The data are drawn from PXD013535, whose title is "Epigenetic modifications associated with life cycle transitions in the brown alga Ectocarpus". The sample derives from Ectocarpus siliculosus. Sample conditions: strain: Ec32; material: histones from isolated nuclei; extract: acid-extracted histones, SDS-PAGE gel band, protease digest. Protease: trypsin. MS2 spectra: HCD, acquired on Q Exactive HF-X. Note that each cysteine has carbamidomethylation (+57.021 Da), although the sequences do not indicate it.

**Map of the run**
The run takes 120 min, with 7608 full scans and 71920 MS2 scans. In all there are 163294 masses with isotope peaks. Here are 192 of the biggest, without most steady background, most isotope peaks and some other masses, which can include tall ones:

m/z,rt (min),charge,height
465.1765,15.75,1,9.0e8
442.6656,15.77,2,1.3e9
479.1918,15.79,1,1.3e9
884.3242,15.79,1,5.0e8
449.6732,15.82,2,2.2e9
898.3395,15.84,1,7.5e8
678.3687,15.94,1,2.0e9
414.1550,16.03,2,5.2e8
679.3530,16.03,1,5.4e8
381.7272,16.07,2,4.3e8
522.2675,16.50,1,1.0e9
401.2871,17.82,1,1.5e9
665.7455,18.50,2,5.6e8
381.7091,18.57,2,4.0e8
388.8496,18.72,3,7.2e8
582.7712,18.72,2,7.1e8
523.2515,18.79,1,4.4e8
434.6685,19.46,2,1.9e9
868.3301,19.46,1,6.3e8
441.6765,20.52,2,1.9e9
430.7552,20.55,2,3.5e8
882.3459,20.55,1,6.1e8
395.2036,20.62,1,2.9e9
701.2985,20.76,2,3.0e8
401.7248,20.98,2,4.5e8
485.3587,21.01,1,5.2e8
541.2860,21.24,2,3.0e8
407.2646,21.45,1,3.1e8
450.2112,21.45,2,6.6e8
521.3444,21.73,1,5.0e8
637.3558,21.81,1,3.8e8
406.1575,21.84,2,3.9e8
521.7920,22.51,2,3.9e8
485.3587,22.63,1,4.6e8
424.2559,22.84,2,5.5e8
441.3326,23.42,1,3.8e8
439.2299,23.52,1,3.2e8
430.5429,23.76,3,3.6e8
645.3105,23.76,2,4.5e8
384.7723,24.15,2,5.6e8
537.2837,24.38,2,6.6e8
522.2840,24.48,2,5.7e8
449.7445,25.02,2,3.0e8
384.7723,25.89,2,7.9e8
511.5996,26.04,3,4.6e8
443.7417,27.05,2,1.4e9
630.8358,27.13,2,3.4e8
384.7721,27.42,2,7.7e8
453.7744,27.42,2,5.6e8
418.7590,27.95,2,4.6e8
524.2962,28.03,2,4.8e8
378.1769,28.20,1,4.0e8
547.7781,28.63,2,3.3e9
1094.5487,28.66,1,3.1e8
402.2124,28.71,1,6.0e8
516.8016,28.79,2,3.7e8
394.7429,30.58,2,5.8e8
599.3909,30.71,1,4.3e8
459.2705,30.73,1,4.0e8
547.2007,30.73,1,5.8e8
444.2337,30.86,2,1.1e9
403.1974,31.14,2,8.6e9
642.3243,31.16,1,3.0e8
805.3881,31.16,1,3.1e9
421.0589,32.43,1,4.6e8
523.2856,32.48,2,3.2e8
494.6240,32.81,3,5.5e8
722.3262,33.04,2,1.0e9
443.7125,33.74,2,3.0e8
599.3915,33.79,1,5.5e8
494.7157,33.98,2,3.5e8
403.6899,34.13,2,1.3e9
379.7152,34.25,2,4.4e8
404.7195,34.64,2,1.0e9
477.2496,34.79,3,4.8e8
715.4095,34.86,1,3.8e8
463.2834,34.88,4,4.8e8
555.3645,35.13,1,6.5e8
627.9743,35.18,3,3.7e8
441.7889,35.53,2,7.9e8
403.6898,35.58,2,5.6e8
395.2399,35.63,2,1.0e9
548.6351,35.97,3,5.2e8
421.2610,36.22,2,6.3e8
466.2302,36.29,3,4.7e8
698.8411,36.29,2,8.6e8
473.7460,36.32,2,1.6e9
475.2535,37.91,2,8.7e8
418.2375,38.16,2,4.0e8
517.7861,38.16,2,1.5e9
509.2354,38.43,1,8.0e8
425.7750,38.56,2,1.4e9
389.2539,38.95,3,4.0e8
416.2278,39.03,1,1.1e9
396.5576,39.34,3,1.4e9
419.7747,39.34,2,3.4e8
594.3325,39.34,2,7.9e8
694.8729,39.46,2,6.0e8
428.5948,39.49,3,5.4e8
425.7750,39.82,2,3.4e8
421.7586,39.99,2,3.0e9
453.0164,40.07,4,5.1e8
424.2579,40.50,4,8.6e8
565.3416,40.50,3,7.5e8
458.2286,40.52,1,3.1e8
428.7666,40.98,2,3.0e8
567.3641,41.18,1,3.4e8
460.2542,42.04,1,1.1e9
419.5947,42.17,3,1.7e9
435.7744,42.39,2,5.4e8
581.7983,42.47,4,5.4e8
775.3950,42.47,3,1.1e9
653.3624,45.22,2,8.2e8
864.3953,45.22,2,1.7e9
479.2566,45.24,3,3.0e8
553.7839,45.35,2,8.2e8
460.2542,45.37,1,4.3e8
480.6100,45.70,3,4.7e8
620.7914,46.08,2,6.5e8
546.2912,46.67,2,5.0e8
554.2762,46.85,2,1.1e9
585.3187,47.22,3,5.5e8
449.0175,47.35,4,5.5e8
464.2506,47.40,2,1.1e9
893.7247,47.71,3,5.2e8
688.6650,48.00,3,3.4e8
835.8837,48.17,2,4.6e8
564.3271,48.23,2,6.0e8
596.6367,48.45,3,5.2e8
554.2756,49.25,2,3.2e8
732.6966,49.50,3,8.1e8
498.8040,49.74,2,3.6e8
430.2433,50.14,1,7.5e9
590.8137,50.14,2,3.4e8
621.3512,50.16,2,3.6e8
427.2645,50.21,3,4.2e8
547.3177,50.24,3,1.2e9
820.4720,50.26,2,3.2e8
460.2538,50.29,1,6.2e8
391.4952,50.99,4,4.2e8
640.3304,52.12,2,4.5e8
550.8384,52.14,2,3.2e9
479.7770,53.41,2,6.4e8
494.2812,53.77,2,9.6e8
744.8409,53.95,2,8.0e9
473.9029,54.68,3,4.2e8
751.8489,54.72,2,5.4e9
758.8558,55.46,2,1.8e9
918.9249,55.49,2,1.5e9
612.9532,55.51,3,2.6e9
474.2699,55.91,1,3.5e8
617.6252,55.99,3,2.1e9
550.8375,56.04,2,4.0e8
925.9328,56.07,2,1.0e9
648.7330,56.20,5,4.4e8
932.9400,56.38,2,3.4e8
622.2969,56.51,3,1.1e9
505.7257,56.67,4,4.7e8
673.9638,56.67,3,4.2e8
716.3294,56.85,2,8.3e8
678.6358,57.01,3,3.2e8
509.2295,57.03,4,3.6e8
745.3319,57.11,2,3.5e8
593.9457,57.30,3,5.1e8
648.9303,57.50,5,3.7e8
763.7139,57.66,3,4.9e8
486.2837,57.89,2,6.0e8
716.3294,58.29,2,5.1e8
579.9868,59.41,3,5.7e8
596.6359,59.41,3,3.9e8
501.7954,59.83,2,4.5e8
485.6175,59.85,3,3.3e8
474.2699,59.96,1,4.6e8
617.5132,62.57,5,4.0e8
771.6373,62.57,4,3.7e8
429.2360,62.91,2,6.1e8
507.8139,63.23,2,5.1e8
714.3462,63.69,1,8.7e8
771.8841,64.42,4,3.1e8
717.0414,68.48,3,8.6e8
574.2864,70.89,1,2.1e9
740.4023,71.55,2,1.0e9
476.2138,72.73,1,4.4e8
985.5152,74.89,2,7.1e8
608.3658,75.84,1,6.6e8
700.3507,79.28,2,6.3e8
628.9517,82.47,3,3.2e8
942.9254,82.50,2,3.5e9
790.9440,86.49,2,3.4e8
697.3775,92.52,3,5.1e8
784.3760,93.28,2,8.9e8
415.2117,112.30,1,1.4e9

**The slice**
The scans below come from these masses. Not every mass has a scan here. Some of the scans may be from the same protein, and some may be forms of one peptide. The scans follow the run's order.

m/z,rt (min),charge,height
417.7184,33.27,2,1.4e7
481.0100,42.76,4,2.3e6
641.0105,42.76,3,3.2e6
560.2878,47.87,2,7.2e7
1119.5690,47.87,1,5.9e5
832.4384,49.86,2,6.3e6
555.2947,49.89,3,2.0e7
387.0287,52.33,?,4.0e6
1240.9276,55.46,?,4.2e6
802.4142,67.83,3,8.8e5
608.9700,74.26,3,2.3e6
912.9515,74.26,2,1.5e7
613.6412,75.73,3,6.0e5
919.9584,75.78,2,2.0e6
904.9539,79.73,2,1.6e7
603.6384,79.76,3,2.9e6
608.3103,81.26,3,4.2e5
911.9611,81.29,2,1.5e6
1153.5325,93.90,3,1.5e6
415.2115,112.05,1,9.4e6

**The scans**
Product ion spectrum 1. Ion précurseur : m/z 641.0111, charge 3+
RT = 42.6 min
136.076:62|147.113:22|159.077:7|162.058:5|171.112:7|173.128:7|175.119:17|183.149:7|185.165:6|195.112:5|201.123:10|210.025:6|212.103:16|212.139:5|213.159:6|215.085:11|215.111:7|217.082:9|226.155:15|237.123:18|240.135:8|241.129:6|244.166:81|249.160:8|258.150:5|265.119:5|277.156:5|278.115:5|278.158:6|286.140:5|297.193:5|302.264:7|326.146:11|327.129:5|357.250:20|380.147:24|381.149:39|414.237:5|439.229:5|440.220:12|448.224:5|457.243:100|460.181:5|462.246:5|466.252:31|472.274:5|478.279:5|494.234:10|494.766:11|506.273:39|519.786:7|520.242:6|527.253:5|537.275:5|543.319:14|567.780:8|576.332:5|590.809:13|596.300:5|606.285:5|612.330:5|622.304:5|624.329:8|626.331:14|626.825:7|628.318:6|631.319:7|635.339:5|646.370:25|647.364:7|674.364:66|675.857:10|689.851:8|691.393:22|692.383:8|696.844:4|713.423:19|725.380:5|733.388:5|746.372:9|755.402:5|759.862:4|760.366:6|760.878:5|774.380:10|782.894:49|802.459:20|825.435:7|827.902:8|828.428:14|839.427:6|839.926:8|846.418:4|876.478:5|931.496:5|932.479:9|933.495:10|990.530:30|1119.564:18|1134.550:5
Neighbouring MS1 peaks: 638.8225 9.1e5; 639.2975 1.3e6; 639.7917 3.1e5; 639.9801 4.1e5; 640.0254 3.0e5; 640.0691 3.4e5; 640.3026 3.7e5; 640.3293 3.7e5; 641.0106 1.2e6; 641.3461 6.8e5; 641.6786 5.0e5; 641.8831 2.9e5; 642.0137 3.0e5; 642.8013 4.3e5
Matches:
1. TRTFPAKEGGYAVADLPK	almost certain, 99%
Peak labels: 136.08 is Imm-Y, 147.11 is y1, 171.11 is internal AV, 226.16 is y2-H2O, 241.13 is b2-NH3, 244.17 is y2, 278.12 is internal GGY, 286.14 is internal VAD, 297.19 is internal PAK, 357.25 is y3, 457.24 is b8-H2O^2, 466.25 is b8^2, 472.27 is y4, 478.28 is a4, 494.77 is b9^2, 506.27 is b4, 543.32 is y5, 596.30 is b11-NH3^2, 624.33 is y12^2, 631.32 is b12-H2O^2, 635.34 is precursor-NH3^3, 646.37 is a6, 674.36 is b6, 689.85 is b13^2, 713.42 is y7, 725.38 is b14^2, 774.38 is b15-NH3^2, 782.89 is b15^2, 802.46 is b7, 839.43 is b16^2, 839.93 is b16^2 iso1, 876.48 is y8, 931.50 is b8, 933.50 is y9, 990.53 is y10, 1119.56 is y11

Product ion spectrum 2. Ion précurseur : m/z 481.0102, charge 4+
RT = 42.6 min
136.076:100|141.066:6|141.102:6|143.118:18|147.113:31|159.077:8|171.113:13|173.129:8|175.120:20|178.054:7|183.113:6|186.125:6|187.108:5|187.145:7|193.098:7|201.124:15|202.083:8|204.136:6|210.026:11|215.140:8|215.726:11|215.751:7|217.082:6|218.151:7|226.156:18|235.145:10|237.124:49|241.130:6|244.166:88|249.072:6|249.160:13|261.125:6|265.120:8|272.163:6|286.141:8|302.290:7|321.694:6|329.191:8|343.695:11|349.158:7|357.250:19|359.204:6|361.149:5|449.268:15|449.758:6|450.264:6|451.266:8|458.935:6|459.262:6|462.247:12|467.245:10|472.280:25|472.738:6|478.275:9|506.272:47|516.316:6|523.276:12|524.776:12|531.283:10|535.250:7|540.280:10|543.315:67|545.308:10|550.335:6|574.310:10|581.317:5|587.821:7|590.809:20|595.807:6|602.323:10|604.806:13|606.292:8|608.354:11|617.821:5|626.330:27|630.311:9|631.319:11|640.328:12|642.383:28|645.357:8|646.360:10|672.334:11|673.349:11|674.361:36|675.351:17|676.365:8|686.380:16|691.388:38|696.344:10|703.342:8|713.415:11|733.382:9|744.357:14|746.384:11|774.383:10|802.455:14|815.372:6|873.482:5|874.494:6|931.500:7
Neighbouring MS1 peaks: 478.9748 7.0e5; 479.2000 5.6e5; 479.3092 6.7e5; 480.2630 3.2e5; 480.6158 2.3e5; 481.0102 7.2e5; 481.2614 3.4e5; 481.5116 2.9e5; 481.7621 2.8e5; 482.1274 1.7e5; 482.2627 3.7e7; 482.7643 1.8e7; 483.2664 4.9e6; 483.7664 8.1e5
Same neutral mass as scan 1, in a different charge state and at about the same time. Shared peaks include that scan's b7, b8, y1, y2, y3, y4, y5 and y7.
Matches:
1. TRTFPAKEGGYAVADLPK	almost certain, 99%
Peak labels: 136.08 is Imm-Y, 143.12 is internal AV-CO, 147.11 is y1, 171.11 is internal AV, 226.16 is y2-H2O, 241.13 is b2-NH3, 244.17 is y2, 272.16 is y5^2, 286.14 is internal VAD, 321.69 is y6^2, 357.25 is y3, 359.20 is b3, 472.28 is y4, 478.28 is a4, 506.27 is b4, 523.28 is b10^2, 540.28 is internal PAKEGG, 543.32 is y5, 595.81 is b11-H2O^2, 604.81 is b11^2, 631.32 is b12-H2O^2, 640.33 is b12^2, 642.38 is y6, 674.36 is b6, 713.42 is y7, 774.38 is b15-NH3^2, 802.46 is b7, 931.50 is b8

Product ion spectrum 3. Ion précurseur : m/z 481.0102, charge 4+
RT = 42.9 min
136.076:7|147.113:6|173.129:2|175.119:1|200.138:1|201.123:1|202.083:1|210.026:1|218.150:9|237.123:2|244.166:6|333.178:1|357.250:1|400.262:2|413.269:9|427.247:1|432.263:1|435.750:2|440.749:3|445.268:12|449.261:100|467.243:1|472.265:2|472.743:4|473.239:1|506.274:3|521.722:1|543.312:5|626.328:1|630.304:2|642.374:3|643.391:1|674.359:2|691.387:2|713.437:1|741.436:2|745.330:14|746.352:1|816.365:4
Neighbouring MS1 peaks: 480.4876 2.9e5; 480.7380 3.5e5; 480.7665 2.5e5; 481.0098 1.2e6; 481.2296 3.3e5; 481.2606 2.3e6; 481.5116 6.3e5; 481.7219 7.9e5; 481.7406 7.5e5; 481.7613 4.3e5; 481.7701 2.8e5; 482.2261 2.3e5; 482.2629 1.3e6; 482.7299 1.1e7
The same precursor as scan 2 and at about the same time. Recurring here: scan 2's b4, b6, y1, y2, y3, y5 and y6.
Matches:
1. TRTFPAKEGGYAVADLPK	highly likely, 90%
Peak labels: 136.08 is Imm-Y, 147.11 is y1, 244.17 is y2, 357.25 is y3, 506.27 is b4, 543.31 is y5, 642.37 is y6, 674.36 is b6

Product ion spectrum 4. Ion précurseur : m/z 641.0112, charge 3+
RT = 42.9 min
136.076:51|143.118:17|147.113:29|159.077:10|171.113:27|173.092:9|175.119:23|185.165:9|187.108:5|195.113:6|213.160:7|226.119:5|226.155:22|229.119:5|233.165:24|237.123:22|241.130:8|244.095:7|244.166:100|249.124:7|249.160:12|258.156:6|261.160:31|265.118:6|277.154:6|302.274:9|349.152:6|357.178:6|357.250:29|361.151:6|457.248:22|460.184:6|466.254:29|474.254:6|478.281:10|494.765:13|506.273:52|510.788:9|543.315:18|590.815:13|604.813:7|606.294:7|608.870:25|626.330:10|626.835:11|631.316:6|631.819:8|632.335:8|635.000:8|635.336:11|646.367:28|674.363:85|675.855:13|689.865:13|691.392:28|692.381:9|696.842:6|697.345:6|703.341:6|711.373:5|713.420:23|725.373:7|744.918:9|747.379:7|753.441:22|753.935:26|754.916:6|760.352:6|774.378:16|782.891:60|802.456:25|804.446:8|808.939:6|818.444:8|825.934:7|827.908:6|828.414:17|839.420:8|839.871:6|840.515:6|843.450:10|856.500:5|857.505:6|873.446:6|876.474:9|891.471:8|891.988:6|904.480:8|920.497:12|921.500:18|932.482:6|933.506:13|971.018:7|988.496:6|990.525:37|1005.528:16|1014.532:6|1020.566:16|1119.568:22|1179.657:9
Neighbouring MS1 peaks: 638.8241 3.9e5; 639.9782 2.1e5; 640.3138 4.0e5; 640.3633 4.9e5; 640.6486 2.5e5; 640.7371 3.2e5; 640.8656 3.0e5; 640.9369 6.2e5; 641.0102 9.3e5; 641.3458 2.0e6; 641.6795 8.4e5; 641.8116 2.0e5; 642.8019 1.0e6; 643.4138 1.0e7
Same neutral mass as scan 2, at another charge and at about the same time. Shared peaks include that scan's b6, b7, b11^2, y1, y2, y3, y5 and y7.
Matches:
1. TRTFPAKEGGYAVADLPK	almost certain, 99%
Peak labels: 136.08 is Imm-Y, 143.12 is internal AV-CO, 147.11 is y1, 171.11 is internal AV, 226.16 is y2-H2O, 229.12 is internal DL, 241.13 is b2-NH3, 244.10 is internal EGG, 244.17 is y2, 249.12 is internal TF, 258.16 is b2, 349.15 is internal GGYA, 357.18 is internal AVAD, 357.25 is y3, 457.25 is b8-H2O^2, 466.25 is b8^2, 478.28 is a4, 494.77 is b9^2, 506.27 is b4, 543.32 is y5, 604.81 is b11^2, 631.32 is b12-H2O^2, 631.82 is b12-H2O^2 iso1, 635.34 is precursor-NH3^3, 646.37 is a6, 674.36 is b6, 689.87 is b13^2, 713.42 is y7, 725.37 is b14^2, 774.38 is b15-NH3^2, 782.89 is b15^2, 802.46 is b7, 933.51 is y9, 990.53 is y10, 1119.57 is y11

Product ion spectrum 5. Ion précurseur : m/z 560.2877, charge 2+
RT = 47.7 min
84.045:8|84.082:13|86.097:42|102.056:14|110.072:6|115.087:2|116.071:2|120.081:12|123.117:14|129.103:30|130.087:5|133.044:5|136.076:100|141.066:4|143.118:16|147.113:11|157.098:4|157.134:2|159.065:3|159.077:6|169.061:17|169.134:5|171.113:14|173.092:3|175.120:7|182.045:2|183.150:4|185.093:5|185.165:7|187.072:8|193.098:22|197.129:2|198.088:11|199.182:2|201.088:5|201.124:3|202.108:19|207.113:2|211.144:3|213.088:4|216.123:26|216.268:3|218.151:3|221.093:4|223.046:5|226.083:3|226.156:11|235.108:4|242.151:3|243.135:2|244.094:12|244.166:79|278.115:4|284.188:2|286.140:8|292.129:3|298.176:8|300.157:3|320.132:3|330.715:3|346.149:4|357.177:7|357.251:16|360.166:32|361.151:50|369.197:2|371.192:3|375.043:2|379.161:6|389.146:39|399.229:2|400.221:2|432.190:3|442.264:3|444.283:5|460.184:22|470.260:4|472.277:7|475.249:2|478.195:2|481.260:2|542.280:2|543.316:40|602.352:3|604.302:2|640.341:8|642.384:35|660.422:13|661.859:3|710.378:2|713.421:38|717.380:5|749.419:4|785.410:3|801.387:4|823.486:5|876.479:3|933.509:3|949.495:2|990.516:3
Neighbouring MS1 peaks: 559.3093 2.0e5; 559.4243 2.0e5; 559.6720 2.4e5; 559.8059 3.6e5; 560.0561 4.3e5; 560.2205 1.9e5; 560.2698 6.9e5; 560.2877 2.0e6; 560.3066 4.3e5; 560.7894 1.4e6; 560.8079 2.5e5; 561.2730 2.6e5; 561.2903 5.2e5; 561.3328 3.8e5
Relative to scan 1, this peptide measures about 801.45 Da lighter. Recurring here: that scan's y1, y2, y3, y4, y5, y7, y8 and y9.
Matches:
1. EGGYAVADLPK	almost certain, 99%
Peak labels: 84.05 is Imm-E-H2O, 84.08 is Imm-K-NH3, 86.10 is Imm-L/I, 102.06 is a1, 129.10 is y1-H2O, 130.09 is y1-NH3, 136.08 is Imm-Y, 143.12 is internal AV-CO, 147.11 is y1, 159.08 is a2, 169.06 is b2-H2O, 171.11 is internal AV, 183.15 is internal LP-CO, 187.07 is b2, 193.10 is internal GY-CO, 207.11 is internal YA-CO, 211.14 is internal LP, 221.09 is internal GY, 226.08 is b3-H2O, 226.16 is y2-H2O, 235.11 is internal YA, 242.15 is internal AVA, 244.09 is b3, 244.17 is y2, 278.12 is internal GGY, 286.14 is internal VAD, 292.13 is internal GYA, 300.16 is internal ADL, 357.18 is internal AVAD, 357.25 is y3, 389.15 is b4-H2O, 460.18 is b5-H2O, 472.28 is y4, 478.20 is b5, 543.32 is y5, 642.38 is y6, 713.42 is y7, 876.48 is y8, 933.51 is y9

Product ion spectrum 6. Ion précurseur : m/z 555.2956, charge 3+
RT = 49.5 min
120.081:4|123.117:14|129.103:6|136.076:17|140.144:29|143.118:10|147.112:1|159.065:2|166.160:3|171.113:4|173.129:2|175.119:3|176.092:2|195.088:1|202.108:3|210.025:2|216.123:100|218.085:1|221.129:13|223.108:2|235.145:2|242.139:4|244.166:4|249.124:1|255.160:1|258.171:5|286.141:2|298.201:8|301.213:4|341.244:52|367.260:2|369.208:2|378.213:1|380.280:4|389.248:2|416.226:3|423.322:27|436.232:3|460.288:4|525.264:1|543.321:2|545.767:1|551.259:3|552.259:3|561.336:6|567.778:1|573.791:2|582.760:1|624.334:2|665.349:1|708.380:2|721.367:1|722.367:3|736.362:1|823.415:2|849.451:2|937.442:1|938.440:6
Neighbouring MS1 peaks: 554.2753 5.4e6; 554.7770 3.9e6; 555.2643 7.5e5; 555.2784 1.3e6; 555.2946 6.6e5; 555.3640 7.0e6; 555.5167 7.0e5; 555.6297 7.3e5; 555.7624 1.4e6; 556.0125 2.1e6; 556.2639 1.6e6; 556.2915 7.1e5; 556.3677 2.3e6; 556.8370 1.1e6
Relative to scan 1, this peptide measures about 257.15 Da lighter. Shared peaks include that scan's y1, y2 and y12^2. Moved by the same mass: that scan's b4 to 249.12 (b2 here).
Matches:
1. TFPAKEGGYAVADLPK	highly likely, 90%
Peak labels: 120.08 is Imm-F, 129.10 is y1-H2O, 136.08 is Imm-Y, 147.11 is y1, 221.13 is a2, 244.17 is y2, 249.12 is b2, 624.33 is y12^2, 708.38 is y14^2

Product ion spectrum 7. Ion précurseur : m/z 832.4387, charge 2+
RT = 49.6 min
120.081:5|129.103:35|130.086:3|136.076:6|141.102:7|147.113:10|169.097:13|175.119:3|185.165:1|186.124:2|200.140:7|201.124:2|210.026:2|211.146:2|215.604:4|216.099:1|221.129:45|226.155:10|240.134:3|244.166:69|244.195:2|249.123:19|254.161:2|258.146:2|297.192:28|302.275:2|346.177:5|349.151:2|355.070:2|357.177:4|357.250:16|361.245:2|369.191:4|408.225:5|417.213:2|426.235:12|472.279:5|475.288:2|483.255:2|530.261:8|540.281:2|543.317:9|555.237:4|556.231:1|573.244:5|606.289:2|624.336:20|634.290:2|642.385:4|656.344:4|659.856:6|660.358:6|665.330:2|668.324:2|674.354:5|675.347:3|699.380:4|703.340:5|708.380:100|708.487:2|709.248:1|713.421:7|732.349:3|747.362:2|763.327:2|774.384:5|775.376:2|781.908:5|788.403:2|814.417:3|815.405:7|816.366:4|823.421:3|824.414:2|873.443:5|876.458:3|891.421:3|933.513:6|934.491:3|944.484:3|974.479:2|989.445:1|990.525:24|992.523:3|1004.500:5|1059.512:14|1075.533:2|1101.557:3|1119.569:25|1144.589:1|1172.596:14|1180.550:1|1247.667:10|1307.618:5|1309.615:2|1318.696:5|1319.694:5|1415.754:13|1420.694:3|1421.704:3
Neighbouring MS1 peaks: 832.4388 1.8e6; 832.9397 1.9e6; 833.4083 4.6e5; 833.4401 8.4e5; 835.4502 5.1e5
Same neutral mass as scan 6, in a different charge state and at about the same time. Shared peaks include scan 6's b2, y1, y2, y12^2 and y14^2.
Matches:
1. TFPAKEGGYAVADLPK	almost certain, 99%
Peak labels: 120.08 is Imm-F, 129.10 is y1-H2O, 130.09 is y1-NH3, 136.08 is Imm-Y, 141.10 is internal PA-CO, 147.11 is y1, 169.10 is internal PA, 200.14 is internal AK, 211.15 is internal LP, 221.13 is a2, 226.16 is y2-H2O, 240.13 is internal KE-H2O, 244.17 is y2, 249.12 is b2, 258.15 is internal KE, 297.19 is internal PAK, 346.18 is b3, 349.15 is internal GGYA, 357.18 is internal AVAD, 357.25 is y3, 417.21 is b4, 426.24 is internal PAKE, 472.28 is y4, 483.26 is internal PAKEG, 540.28 is internal PAKEGG, 543.32 is y5, 624.34 is y12^2, 642.39 is y6, 656.34 is b6-H2O, 659.86 is y13^2, 660.36 is y13^2 iso1, 674.35 is b6, 699.38 is y14-H2O^2, 708.38 is y14^2, 713.42 is y7, 781.91 is y15^2, 788.40 is b8, 933.51 is y9, 990.53 is y10, 1101.56 is y11-H2O, 1119.57 is y11, 1247.67 is y12, 1307.62 is b13, 1318.70 is y13, 1319.69 is y13 iso1, 1415.75 is y14

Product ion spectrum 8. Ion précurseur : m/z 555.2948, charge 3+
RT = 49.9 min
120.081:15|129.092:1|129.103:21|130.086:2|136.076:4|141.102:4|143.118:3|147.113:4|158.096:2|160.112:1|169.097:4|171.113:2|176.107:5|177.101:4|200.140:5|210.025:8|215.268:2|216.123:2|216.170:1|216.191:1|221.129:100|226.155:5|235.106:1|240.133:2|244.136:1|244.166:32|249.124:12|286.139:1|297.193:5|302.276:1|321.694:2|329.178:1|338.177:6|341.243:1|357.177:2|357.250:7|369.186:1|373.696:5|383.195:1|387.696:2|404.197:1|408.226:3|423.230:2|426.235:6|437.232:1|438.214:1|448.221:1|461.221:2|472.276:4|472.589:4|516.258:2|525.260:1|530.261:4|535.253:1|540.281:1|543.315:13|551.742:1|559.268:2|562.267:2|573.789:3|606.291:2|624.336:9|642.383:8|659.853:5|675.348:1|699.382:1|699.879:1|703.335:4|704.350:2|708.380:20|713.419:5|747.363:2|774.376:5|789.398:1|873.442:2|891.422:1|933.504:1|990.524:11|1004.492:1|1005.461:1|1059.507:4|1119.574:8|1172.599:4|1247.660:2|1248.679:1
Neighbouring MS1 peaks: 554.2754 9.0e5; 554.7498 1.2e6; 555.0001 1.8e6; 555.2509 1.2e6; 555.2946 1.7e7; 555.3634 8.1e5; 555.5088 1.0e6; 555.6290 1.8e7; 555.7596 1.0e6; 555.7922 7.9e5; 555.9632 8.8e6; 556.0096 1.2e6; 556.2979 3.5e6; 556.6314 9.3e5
The same neutral mass as scan 7, in a different charge state and at about the same time. Recurring here: that scan's y7, y9, y10, y11, y12, y12^2, y13^2 and y14^2.
Matches:
1. TFPAKEGGYAVADLPK	almost certain, 99%
Peak labels: 120.08 is Imm-F, 129.10 is y1-H2O, 130.09 is y1-NH3, 136.08 is Imm-Y, 141.10 is internal PA-CO, 143.12 is internal AV-CO, 147.11 is y1, 169.10 is internal PA, 171.11 is internal AV, 200.14 is internal AK, 221.13 is a2, 226.16 is y2-H2O, 235.11 is internal YA, 244.17 is y2, 249.12 is b2, 286.14 is internal VAD, 297.19 is internal PAK, 321.69 is y6^2, 357.18 is internal AVAD, 357.25 is y3, 426.24 is internal PAKE, 472.28 is y4, 472.59 is y14^3, 540.28 is internal PAKEGG, 543.32 is y5, 624.34 is y12^2, 642.38 is y6, 659.85 is y13^2, 699.38 is y14-H2O^2, 699.88 is y14-H2O^2 iso1, 708.38 is y14^2, 713.42 is y7, 933.50 is y9, 990.52 is y10, 1004.49 is b10-H2O, 1005.46 is b10-NH3, 1119.57 is y11, 1247.66 is y12

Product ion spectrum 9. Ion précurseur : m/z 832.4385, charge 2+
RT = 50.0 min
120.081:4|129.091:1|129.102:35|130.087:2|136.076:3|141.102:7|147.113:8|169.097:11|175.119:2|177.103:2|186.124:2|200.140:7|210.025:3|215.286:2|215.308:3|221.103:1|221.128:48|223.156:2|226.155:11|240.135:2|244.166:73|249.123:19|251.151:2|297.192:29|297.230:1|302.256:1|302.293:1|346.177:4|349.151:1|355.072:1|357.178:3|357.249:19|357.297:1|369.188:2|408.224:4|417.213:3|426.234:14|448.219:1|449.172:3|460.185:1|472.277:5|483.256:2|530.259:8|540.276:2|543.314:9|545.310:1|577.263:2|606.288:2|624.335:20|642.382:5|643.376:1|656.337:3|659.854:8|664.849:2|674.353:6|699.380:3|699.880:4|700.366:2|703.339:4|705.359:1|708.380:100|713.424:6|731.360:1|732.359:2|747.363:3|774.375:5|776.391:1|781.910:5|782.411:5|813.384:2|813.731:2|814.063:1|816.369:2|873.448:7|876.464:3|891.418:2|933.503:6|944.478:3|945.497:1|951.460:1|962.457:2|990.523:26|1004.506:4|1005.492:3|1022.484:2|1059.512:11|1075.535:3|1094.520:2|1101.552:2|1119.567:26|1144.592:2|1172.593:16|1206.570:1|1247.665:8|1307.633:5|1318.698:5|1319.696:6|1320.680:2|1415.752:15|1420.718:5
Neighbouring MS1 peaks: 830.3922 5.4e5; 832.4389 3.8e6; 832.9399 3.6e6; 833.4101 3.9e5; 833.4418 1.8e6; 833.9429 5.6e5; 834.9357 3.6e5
The same neutral mass as scan 8, in a different charge state and at about the same time. Recurring here: that scan's y7, y9, y10, y11, y12, y12^2, y13^2 and y14^2.
Matches:
1. TFPAKEGGYAVADLPK	almost certain, 99%
Peak labels: 120.08 is Imm-F, 129.10 is y1-H2O, 130.09 is y1-NH3, 136.08 is Imm-Y, 141.10 is internal PA-CO, 147.11 is y1, 169.10 is internal PA, 200.14 is internal AK, 221.13 is a2, 226.16 is y2-H2O, 244.17 is y2, 249.12 is b2, 297.19 is internal PAK, 346.18 is b3, 349.15 is internal GGYA, 357.18 is internal AVAD, 357.25 is y3, 417.21 is b4, 426.23 is internal PAKE, 472.28 is y4, 483.26 is internal PAKEG, 540.28 is internal PAKEGG, 543.31 is y5, 545.31 is b5, 624.34 is y12^2, 642.38 is y6, 656.34 is b6-H2O, 659.85 is y13^2, 674.35 is b6, 699.38 is y14-H2O^2, 699.88 is y14-H2O^2 iso1, 708.38 is y14^2, 713.42 is y7, 781.91 is y15^2, 782.41 is y15^2 iso1, 933.50 is y9, 951.46 is b9, 990.52 is y10, 1101.55 is y11-H2O, 1119.57 is y11, 1247.67 is y12, 1307.63 is b13, 1318.70 is y13, 1319.70 is y13 iso1, 1415.75 is y14, 1420.72 is b14

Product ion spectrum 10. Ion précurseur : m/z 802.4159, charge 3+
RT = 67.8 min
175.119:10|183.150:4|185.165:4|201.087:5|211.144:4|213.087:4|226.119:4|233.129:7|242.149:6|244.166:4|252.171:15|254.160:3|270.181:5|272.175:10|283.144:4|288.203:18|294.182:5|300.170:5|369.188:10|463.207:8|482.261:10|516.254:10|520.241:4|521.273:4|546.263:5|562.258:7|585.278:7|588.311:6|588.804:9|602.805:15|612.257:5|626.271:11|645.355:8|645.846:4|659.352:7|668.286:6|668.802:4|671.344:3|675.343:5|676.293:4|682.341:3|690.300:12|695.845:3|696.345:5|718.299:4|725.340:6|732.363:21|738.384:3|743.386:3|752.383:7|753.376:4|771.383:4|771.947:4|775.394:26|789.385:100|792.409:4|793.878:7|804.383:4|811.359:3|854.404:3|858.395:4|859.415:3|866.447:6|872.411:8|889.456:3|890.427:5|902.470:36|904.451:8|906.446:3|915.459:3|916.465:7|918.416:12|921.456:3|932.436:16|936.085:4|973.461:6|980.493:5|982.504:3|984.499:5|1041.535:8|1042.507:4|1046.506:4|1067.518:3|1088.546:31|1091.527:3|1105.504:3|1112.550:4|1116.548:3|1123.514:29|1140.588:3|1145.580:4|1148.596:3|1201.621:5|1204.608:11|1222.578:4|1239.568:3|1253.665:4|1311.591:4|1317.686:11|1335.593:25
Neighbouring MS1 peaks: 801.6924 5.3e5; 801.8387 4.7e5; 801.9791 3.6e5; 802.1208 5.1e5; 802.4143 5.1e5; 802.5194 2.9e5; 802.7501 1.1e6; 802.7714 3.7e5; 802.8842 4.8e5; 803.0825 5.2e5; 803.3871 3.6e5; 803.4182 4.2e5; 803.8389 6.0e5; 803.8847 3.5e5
Matches:
1. LPQGGKIM[Oxidation]AEYIWIGGSGQDLR	almost certain, 99%
Peak labels: 175.12 is y1, 183.15 is a2, 211.14 is b2, 288.20 is y2, 521.27 is b10^2, 588.31 is y5, 602.81 is b11^2, 659.35 is b12^2, 675.34 is y6, 732.36 is y7, 743.39 is b13-H2O^2, 752.38 is b13^2, 789.39 is y8, 902.47 is y9, 1041.54 is b10, 1088.55 is y10, 1204.61 is b11, 1317.69 is b12

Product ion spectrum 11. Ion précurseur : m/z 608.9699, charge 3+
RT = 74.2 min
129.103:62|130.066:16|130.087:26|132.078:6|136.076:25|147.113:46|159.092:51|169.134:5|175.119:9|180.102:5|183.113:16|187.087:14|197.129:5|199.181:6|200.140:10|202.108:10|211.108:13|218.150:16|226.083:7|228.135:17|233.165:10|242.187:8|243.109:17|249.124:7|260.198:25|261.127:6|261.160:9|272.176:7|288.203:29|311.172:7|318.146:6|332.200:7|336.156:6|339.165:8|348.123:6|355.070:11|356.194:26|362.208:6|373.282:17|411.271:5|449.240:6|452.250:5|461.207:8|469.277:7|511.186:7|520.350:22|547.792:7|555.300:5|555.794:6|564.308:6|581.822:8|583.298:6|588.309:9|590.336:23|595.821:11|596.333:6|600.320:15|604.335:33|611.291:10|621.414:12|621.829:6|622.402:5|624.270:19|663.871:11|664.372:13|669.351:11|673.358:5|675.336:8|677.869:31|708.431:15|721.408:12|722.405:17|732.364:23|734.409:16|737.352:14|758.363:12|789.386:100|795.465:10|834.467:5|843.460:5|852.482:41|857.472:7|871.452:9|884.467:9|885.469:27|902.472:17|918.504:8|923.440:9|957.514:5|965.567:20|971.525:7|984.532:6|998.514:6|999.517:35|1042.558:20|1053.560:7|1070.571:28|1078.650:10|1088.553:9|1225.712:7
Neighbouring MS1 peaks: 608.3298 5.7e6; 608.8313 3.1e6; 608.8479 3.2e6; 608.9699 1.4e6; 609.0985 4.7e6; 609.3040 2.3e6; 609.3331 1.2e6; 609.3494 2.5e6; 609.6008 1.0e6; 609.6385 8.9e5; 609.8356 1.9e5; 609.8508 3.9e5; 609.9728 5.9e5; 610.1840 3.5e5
Relative to scan 10, this peptide measures about 580.34 Da lighter. Recurring here: that scan's y1, y2, y5, y6, y7, y8, y9 and y10. Shifted by that mass: that scan's b10 to 461.21 (b4 here), b11 to 624.27 (b5 here), b12 to 737.35 (b6 here).
Matches:
1. IM[Oxidation]AEYIWIGGSGQDLR	almost certain, 99%
Peak labels: 136.08 is Imm-Y, 159.09 is Imm-W, 175.12 is y1, 197.13 is b2-CH4SO, 261.13 is b2, 288.20 is y2, 348.12 is internal M[Oxidation]AE, 461.21 is b4, 511.19 is internal M[Oxidation]AEY, 588.31 is y5, 624.27 is b5, 673.36 is b6-CH4SO, 675.34 is y6, 732.36 is y7, 737.35 is b6, 789.39 is y8, 884.47 is y9-H2O, 902.47 is y9, 923.44 is b7, 1088.55 is y10
Further peaks fit a co-eluting peptide: LNQLKPVNYHFIIGSSTFLLK, charge 4, m/z 608.85; its peaks: 147.11 is y1, 228.14 is b2, 260.20 is y2, 356.19 is b3, 373.28 is y3, 469.28 is b4, 520.35 is y4, 708.43 is y6, 795.47 is y7, 852.48 is y8, 965.57 is y9, 1078.65 is y10, 1225.71 is y11

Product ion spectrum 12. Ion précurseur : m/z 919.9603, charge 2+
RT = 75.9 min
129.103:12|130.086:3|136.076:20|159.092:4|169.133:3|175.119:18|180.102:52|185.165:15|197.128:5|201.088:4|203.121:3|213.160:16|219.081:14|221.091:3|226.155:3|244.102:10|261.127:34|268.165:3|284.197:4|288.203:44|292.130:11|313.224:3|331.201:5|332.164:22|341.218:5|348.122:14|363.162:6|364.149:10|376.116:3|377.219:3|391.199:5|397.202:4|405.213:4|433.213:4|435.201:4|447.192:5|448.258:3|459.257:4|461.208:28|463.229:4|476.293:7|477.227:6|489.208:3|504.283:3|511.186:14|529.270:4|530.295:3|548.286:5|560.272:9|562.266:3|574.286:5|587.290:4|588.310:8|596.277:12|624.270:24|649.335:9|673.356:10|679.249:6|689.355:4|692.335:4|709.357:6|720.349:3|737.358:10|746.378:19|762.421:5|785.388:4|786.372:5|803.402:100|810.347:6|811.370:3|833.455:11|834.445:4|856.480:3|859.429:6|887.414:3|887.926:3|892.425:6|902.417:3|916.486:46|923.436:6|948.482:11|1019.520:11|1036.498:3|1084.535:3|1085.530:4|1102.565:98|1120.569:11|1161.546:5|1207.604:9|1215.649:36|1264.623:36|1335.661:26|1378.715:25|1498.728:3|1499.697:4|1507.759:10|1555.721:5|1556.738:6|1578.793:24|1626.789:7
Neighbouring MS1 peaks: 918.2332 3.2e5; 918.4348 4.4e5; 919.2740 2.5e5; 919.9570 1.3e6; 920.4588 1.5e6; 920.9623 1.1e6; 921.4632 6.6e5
Compared with scan 11, the neutral mass is about 14.02 Da heavier. Shared peaks include that scan's b2, b4, b5, b6, b7, y1 and y2. Shifted by that mass: scan 11's y6 to 689.36, y7 to 746.38, y8 to 803.40, y9 to 916.49, y10 to 1102.57.
Matches:
1. IM[Oxidation]AEYIWIGGSGQD[Methyl]LR	almost certain, 99%
Peak labels: 136.08 is Imm-Y, 159.09 is Imm-W, 175.12 is y1, 197.13 is b2-CH4SO, 201.09 is internal AE, 219.08 is internal M[Oxidation]A, 261.13 is b2, 268.17 is b3-CH4SO, 288.20 is y2, 332.16 is b3, 348.12 is internal M[Oxidation]AE, 364.15 is internal AEY, 433.21 is a4, 461.21 is b4, 511.19 is internal M[Oxidation]AEY, 560.27 is b5-CH4SO, 596.28 is a5, 624.27 is b5, 673.36 is b6-CH4SO, 689.36 is y6, 709.36 is a6, 737.36 is b6, 746.38 is y7, 785.39 is y8-H2O, 786.37 is y8-NH3, 803.40 is y8, 916.49 is y9, 923.44 is b7, 1085.53 is y10-NH3, 1102.57 is y10, 1215.65 is y11, 1378.72 is y12, 1507.76 is y13, 1578.79 is y14

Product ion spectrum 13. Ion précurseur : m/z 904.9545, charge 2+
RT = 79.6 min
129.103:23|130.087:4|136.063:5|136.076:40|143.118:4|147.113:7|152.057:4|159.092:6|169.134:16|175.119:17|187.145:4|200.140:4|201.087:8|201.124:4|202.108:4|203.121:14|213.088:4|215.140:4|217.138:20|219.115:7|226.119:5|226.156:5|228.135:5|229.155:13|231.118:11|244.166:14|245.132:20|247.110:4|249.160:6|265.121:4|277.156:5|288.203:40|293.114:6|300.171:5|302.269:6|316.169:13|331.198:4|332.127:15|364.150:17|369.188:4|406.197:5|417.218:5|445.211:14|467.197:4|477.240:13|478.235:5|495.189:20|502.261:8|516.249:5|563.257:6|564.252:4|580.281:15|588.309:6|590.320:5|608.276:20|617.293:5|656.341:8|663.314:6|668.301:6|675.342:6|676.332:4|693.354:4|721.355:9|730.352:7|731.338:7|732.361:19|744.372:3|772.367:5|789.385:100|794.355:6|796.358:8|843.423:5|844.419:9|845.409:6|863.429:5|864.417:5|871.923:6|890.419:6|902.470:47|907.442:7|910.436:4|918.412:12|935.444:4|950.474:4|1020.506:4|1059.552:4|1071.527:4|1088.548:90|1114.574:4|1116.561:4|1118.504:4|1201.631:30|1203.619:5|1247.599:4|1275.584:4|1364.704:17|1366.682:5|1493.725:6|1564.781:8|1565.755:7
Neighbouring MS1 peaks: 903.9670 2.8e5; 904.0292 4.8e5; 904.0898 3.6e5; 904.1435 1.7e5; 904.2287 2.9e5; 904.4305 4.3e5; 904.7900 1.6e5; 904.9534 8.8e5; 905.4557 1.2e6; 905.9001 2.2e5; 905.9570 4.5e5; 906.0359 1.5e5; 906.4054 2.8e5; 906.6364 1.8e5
Against scan 11, this peptide measures about 15.99 Da lighter. Recurring here: scan 11's y1, y2, y5, y6, y7, y8, y9 and y10. Shifted by that mass: that scan's b2 to 245.13, b4 to 445.21, b5 to 608.28, b6 to 721.36, b7 to 907.44.
Matches:
1. IMAEYIWIGGSGQDLR	almost certain, 99%
Peak labels: 136.08 is Imm-Y, 159.09 is Imm-W, 175.12 is y1, 201.09 is internal AE, 217.14 is a2, 228.14 is internal IGG, 245.13 is b2, 249.16 is internal YI-CO, 265.12 is internal EY-CO, 277.16 is internal YI, 288.20 is y2, 293.11 is internal EY, 300.17 is internal IW, 316.17 is b3, 332.13 is internal MAE, 364.15 is internal AEY, 406.20 is internal EYI, 417.22 is a4, 445.21 is b4, 495.19 is internal MAEY, 580.28 is a5, 588.31 is y5, 608.28 is b5, 675.34 is y6, 721.36 is b6, 732.36 is y7, 772.37 is y8-NH3, 789.39 is y8, 902.47 is y9, 907.44 is b7, 1071.53 is y10-NH3, 1088.55 is y10, 1116.56 is b10-H2O, 1201.63 is y11, 1364.70 is y12, 1493.73 is y13, 1564.78 is y14

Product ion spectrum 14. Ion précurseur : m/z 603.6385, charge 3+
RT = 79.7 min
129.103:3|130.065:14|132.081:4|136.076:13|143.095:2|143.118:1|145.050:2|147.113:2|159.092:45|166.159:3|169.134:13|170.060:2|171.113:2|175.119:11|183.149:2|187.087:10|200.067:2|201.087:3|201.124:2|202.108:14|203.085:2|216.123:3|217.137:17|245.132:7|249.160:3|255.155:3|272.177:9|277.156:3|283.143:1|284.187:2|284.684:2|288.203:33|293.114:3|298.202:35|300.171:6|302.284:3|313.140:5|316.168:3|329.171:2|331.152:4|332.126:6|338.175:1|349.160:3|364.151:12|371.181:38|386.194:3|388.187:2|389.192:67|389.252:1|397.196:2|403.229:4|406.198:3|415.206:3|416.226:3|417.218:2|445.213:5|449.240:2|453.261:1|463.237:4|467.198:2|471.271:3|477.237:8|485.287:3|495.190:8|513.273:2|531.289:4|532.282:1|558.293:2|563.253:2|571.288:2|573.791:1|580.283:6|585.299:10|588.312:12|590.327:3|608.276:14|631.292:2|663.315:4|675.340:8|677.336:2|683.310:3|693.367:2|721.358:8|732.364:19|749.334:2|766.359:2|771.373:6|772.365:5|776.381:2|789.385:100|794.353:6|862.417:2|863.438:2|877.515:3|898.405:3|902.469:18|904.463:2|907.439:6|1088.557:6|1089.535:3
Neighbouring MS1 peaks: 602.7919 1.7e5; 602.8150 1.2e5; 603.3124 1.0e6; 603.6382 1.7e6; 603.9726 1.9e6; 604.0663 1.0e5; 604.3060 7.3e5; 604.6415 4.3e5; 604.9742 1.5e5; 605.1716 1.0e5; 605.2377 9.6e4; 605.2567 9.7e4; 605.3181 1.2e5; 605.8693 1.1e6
The same neutral mass as scan 13, at another charge and at about the same time. Recurring here: scan 13's y1, y2, y5, y6, y7, y8, y9 and y10.
Matches:
1. IMAEYIWIGGSGQDLR	almost certain, 99%
Peak labels: 136.08 is Imm-Y, 143.12 is internal IG-CO, 159.09 is Imm-W, 171.11 is internal IG, 175.12 is y1, 201.09 is internal AE, 203.09 is internal MA, 217.14 is a2, 245.13 is b2, 249.16 is internal YI-CO, 272.18 is internal IW-CO, 277.16 is internal YI, 288.20 is y2, 293.11 is internal EY, 300.17 is internal IW, 316.17 is b3, 329.17 is y6-H2O^2, 332.13 is internal MAE, 338.18 is y6^2, 364.15 is internal AEY, 386.19 is y8-H2O^2, 388.19 is internal EYI-H2O, 403.23 is y3, 406.20 is internal EYI, 417.22 is a4, 445.21 is b4, 463.24 is internal YIW, 477.24 is internal AEYI, 495.19 is internal MAEY, 513.27 is y4-H2O, 531.29 is y4, 571.29 is y5-NH3, 580.28 is a5, 588.31 is y5, 608.28 is b5, 675.34 is y6, 693.37 is a6, 721.36 is b6, 732.36 is y7, 771.37 is y8-H2O, 772.37 is y8-NH3, 789.39 is y8, 902.47 is y9, 907.44 is b7, 1088.56 is y10

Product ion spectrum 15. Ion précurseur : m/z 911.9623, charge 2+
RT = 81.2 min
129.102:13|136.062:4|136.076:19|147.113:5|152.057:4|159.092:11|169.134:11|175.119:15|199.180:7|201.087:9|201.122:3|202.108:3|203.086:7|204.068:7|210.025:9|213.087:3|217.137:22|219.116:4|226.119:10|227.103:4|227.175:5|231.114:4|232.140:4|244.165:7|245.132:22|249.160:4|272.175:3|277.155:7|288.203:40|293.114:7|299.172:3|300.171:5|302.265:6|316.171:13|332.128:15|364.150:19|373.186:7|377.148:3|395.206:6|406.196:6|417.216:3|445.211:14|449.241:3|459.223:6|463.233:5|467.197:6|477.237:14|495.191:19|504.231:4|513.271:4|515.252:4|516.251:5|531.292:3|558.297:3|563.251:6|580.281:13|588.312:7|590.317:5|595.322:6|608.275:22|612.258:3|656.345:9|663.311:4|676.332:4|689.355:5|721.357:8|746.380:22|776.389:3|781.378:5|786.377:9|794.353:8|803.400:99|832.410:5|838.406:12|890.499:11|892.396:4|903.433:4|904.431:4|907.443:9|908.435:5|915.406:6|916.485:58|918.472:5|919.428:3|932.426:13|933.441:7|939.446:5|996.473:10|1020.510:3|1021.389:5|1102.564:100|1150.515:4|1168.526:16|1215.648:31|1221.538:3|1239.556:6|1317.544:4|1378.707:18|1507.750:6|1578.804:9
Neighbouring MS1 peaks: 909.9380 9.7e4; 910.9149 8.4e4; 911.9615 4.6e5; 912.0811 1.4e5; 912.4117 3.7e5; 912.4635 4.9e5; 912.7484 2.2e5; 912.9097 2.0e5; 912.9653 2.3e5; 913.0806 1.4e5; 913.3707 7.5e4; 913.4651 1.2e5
Compared with scan 13, the neutral mass is about 14.02 Da heavier. Recurring here: that scan's b2, b3, b4, b5, b6, b7, y1 and y2. Shifted by that mass: that scan's y6 to 689.36, y7 to 746.38, y8 to 803.40, y9 to 916.49, y10 to 1102.56.
Matches:
1. IMAEYIWIGGSGQD[Methyl]LR	almost certain, 99%
Peak labels: 136.08 is Imm-Y, 159.09 is Imm-W, 175.12 is y1, 201.09 is internal AE, 203.09 is internal MA, 217.14 is a2, 245.13 is b2, 249.16 is internal YI-CO, 272.18 is internal IW-CO, 277.16 is internal YI, 288.20 is y2, 293.11 is internal EY, 300.17 is internal IW, 316.17 is b3, 332.13 is internal MAE, 364.15 is internal AEY, 406.20 is internal EYI, 417.22 is a4, 445.21 is b4, 463.23 is internal YIW, 477.24 is internal AEYI, 495.19 is internal MAEY, 580.28 is a5, 608.28 is b5, 689.36 is y6, 721.36 is b6, 746.38 is y7, 781.38 is y14-NH3^2, 786.38 is y8-NH3, 803.40 is y8, 907.44 is b7, 916.49 is y9, 1102.56 is y10, 1215.65 is y11, 1378.71 is y12, 1507.75 is y13, 1578.80 is y14

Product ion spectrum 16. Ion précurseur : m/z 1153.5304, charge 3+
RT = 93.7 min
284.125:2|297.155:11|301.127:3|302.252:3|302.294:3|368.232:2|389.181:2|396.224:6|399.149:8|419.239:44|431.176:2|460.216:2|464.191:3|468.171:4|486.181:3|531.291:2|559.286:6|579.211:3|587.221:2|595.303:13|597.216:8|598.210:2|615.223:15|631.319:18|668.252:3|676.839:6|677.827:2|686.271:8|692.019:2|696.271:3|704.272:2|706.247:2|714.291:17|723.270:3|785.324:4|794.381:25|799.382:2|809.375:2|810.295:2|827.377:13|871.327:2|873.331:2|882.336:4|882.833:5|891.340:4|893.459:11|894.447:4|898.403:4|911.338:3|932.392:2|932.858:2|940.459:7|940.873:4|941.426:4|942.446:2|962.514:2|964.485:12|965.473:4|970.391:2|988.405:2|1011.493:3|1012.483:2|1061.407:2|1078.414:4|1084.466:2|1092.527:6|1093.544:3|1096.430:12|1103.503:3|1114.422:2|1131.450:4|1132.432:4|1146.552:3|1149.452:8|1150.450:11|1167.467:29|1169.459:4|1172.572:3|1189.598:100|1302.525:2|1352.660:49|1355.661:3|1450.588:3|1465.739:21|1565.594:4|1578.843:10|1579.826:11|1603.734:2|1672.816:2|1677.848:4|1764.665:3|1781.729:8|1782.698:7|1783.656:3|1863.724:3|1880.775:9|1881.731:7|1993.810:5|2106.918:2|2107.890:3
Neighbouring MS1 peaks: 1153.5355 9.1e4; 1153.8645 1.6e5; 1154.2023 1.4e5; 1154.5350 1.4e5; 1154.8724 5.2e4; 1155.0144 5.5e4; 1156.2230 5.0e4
Matches:
1. WNYDGSSTGQAPGEDSEVIIYPQAVYPDPFR	almost certain, 99%
Peak labels: 284.13 is internal PGE, 297.16 is internal QAP, 301.13 is b2, 389.18 is y6-NH3^2, 396.22 is internal PQAV, 399.15 is internal PGED, 419.24 is y3, 431.18 is internal DSEV, 460.22 is internal YPQA, 464.19 is b3, 486.18 is internal PGEDS, 559.29 is internal PQAVY, 579.21 is b4, 595.30 is y10^2, 615.22 is internal PGEDSE, 631.32 is y5, 676.84 is y11^2, 706.25 is b6-NH3, 723.27 is b6, 794.38 is y6, 810.30 is b7, 893.46 is y7, 911.34 is b8, 964.49 is y8, 1078.41 is b10-H2O, 1092.53 is y9, 1096.43 is b10, 1146.55 is y20^2, 1149.45 is b11-H2O, 1150.45 is b11-NH3, 1167.47 is b11, 1172.57 is y10-NH3, 1189.60 is y10, 1352.66 is y11, 1450.59 is b14, 1465.74 is y12, 1565.59 is b15, 1578.84 is y13, 1764.67 is b17-NH3, 1863.72 is b18-NH3, 1880.78 is b18, 1993.81 is b19, 2106.92 is b20

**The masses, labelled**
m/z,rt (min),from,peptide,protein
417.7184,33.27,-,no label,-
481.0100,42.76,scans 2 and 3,TRTFPAKEGGYAVADLPK,Glutamine synthetase (D7FPA6)
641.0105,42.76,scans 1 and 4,TRTFPAKEGGYAVADLPK,Glutamine synthetase (D7FPA6)
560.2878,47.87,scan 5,EGGYAVADLPK,Glutamine synthetase (D7FPA6)
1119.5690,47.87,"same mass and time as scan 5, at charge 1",EGGYAVADLPK,Glutamine synthetase (D7FPA6)
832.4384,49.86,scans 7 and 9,TFPAKEGGYAVADLPK,Glutamine synthetase (D7FPA6)
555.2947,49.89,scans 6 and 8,TFPAKEGGYAVADLPK,Glutamine synthetase (D7FPA6)
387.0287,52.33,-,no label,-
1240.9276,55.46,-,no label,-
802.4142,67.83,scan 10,LPQGGKIM[Oxidation]AEYIWIGGSGQDLR,Glutamine synthetase (D7FPA6)
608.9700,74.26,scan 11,IM[Oxidation]AEYIWIGGSGQDLR,Glutamine synthetase (D7FPA6)
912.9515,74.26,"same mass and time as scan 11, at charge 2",IM[Oxidation]AEYIWIGGSGQDLR,Glutamine synthetase (D7FPA6)
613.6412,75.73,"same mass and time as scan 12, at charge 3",IM[Oxidation]AEYIWIGGSGQD[Methyl]LR,Glutamine synthetase (D7FPA6)
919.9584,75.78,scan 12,IM[Oxidation]AEYIWIGGSGQD[Methyl]LR,Glutamine synthetase (D7FPA6)
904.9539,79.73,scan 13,IMAEYIWIGGSGQDLR,Glutamine synthetase (D7FPA6)
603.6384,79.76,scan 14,IMAEYIWIGGSGQDLR,Glutamine synthetase (D7FPA6)
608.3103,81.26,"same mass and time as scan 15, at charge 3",IMAEYIWIGGSGQD[Methyl]LR,Glutamine synthetase (D7FPA6)
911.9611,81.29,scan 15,IMAEYIWIGGSGQD[Methyl]LR,Glutamine synthetase (D7FPA6)
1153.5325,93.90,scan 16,WNYDGSSTGQAPGEDSEVIIYPQAVYPDPFR,Glutamine synthetase (D7FPA6)
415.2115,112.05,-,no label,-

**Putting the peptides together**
- Scans 1, 2, 3, 4, 5, 6, 7, 8, 9, 10, 11, 12, 13, 14, 15 and 16: 6 peptides of Glutamine synthetase (Esi_0188_0004, D7FPA6). These scans cover residues 23-44 and 47-95 of its 363 residues.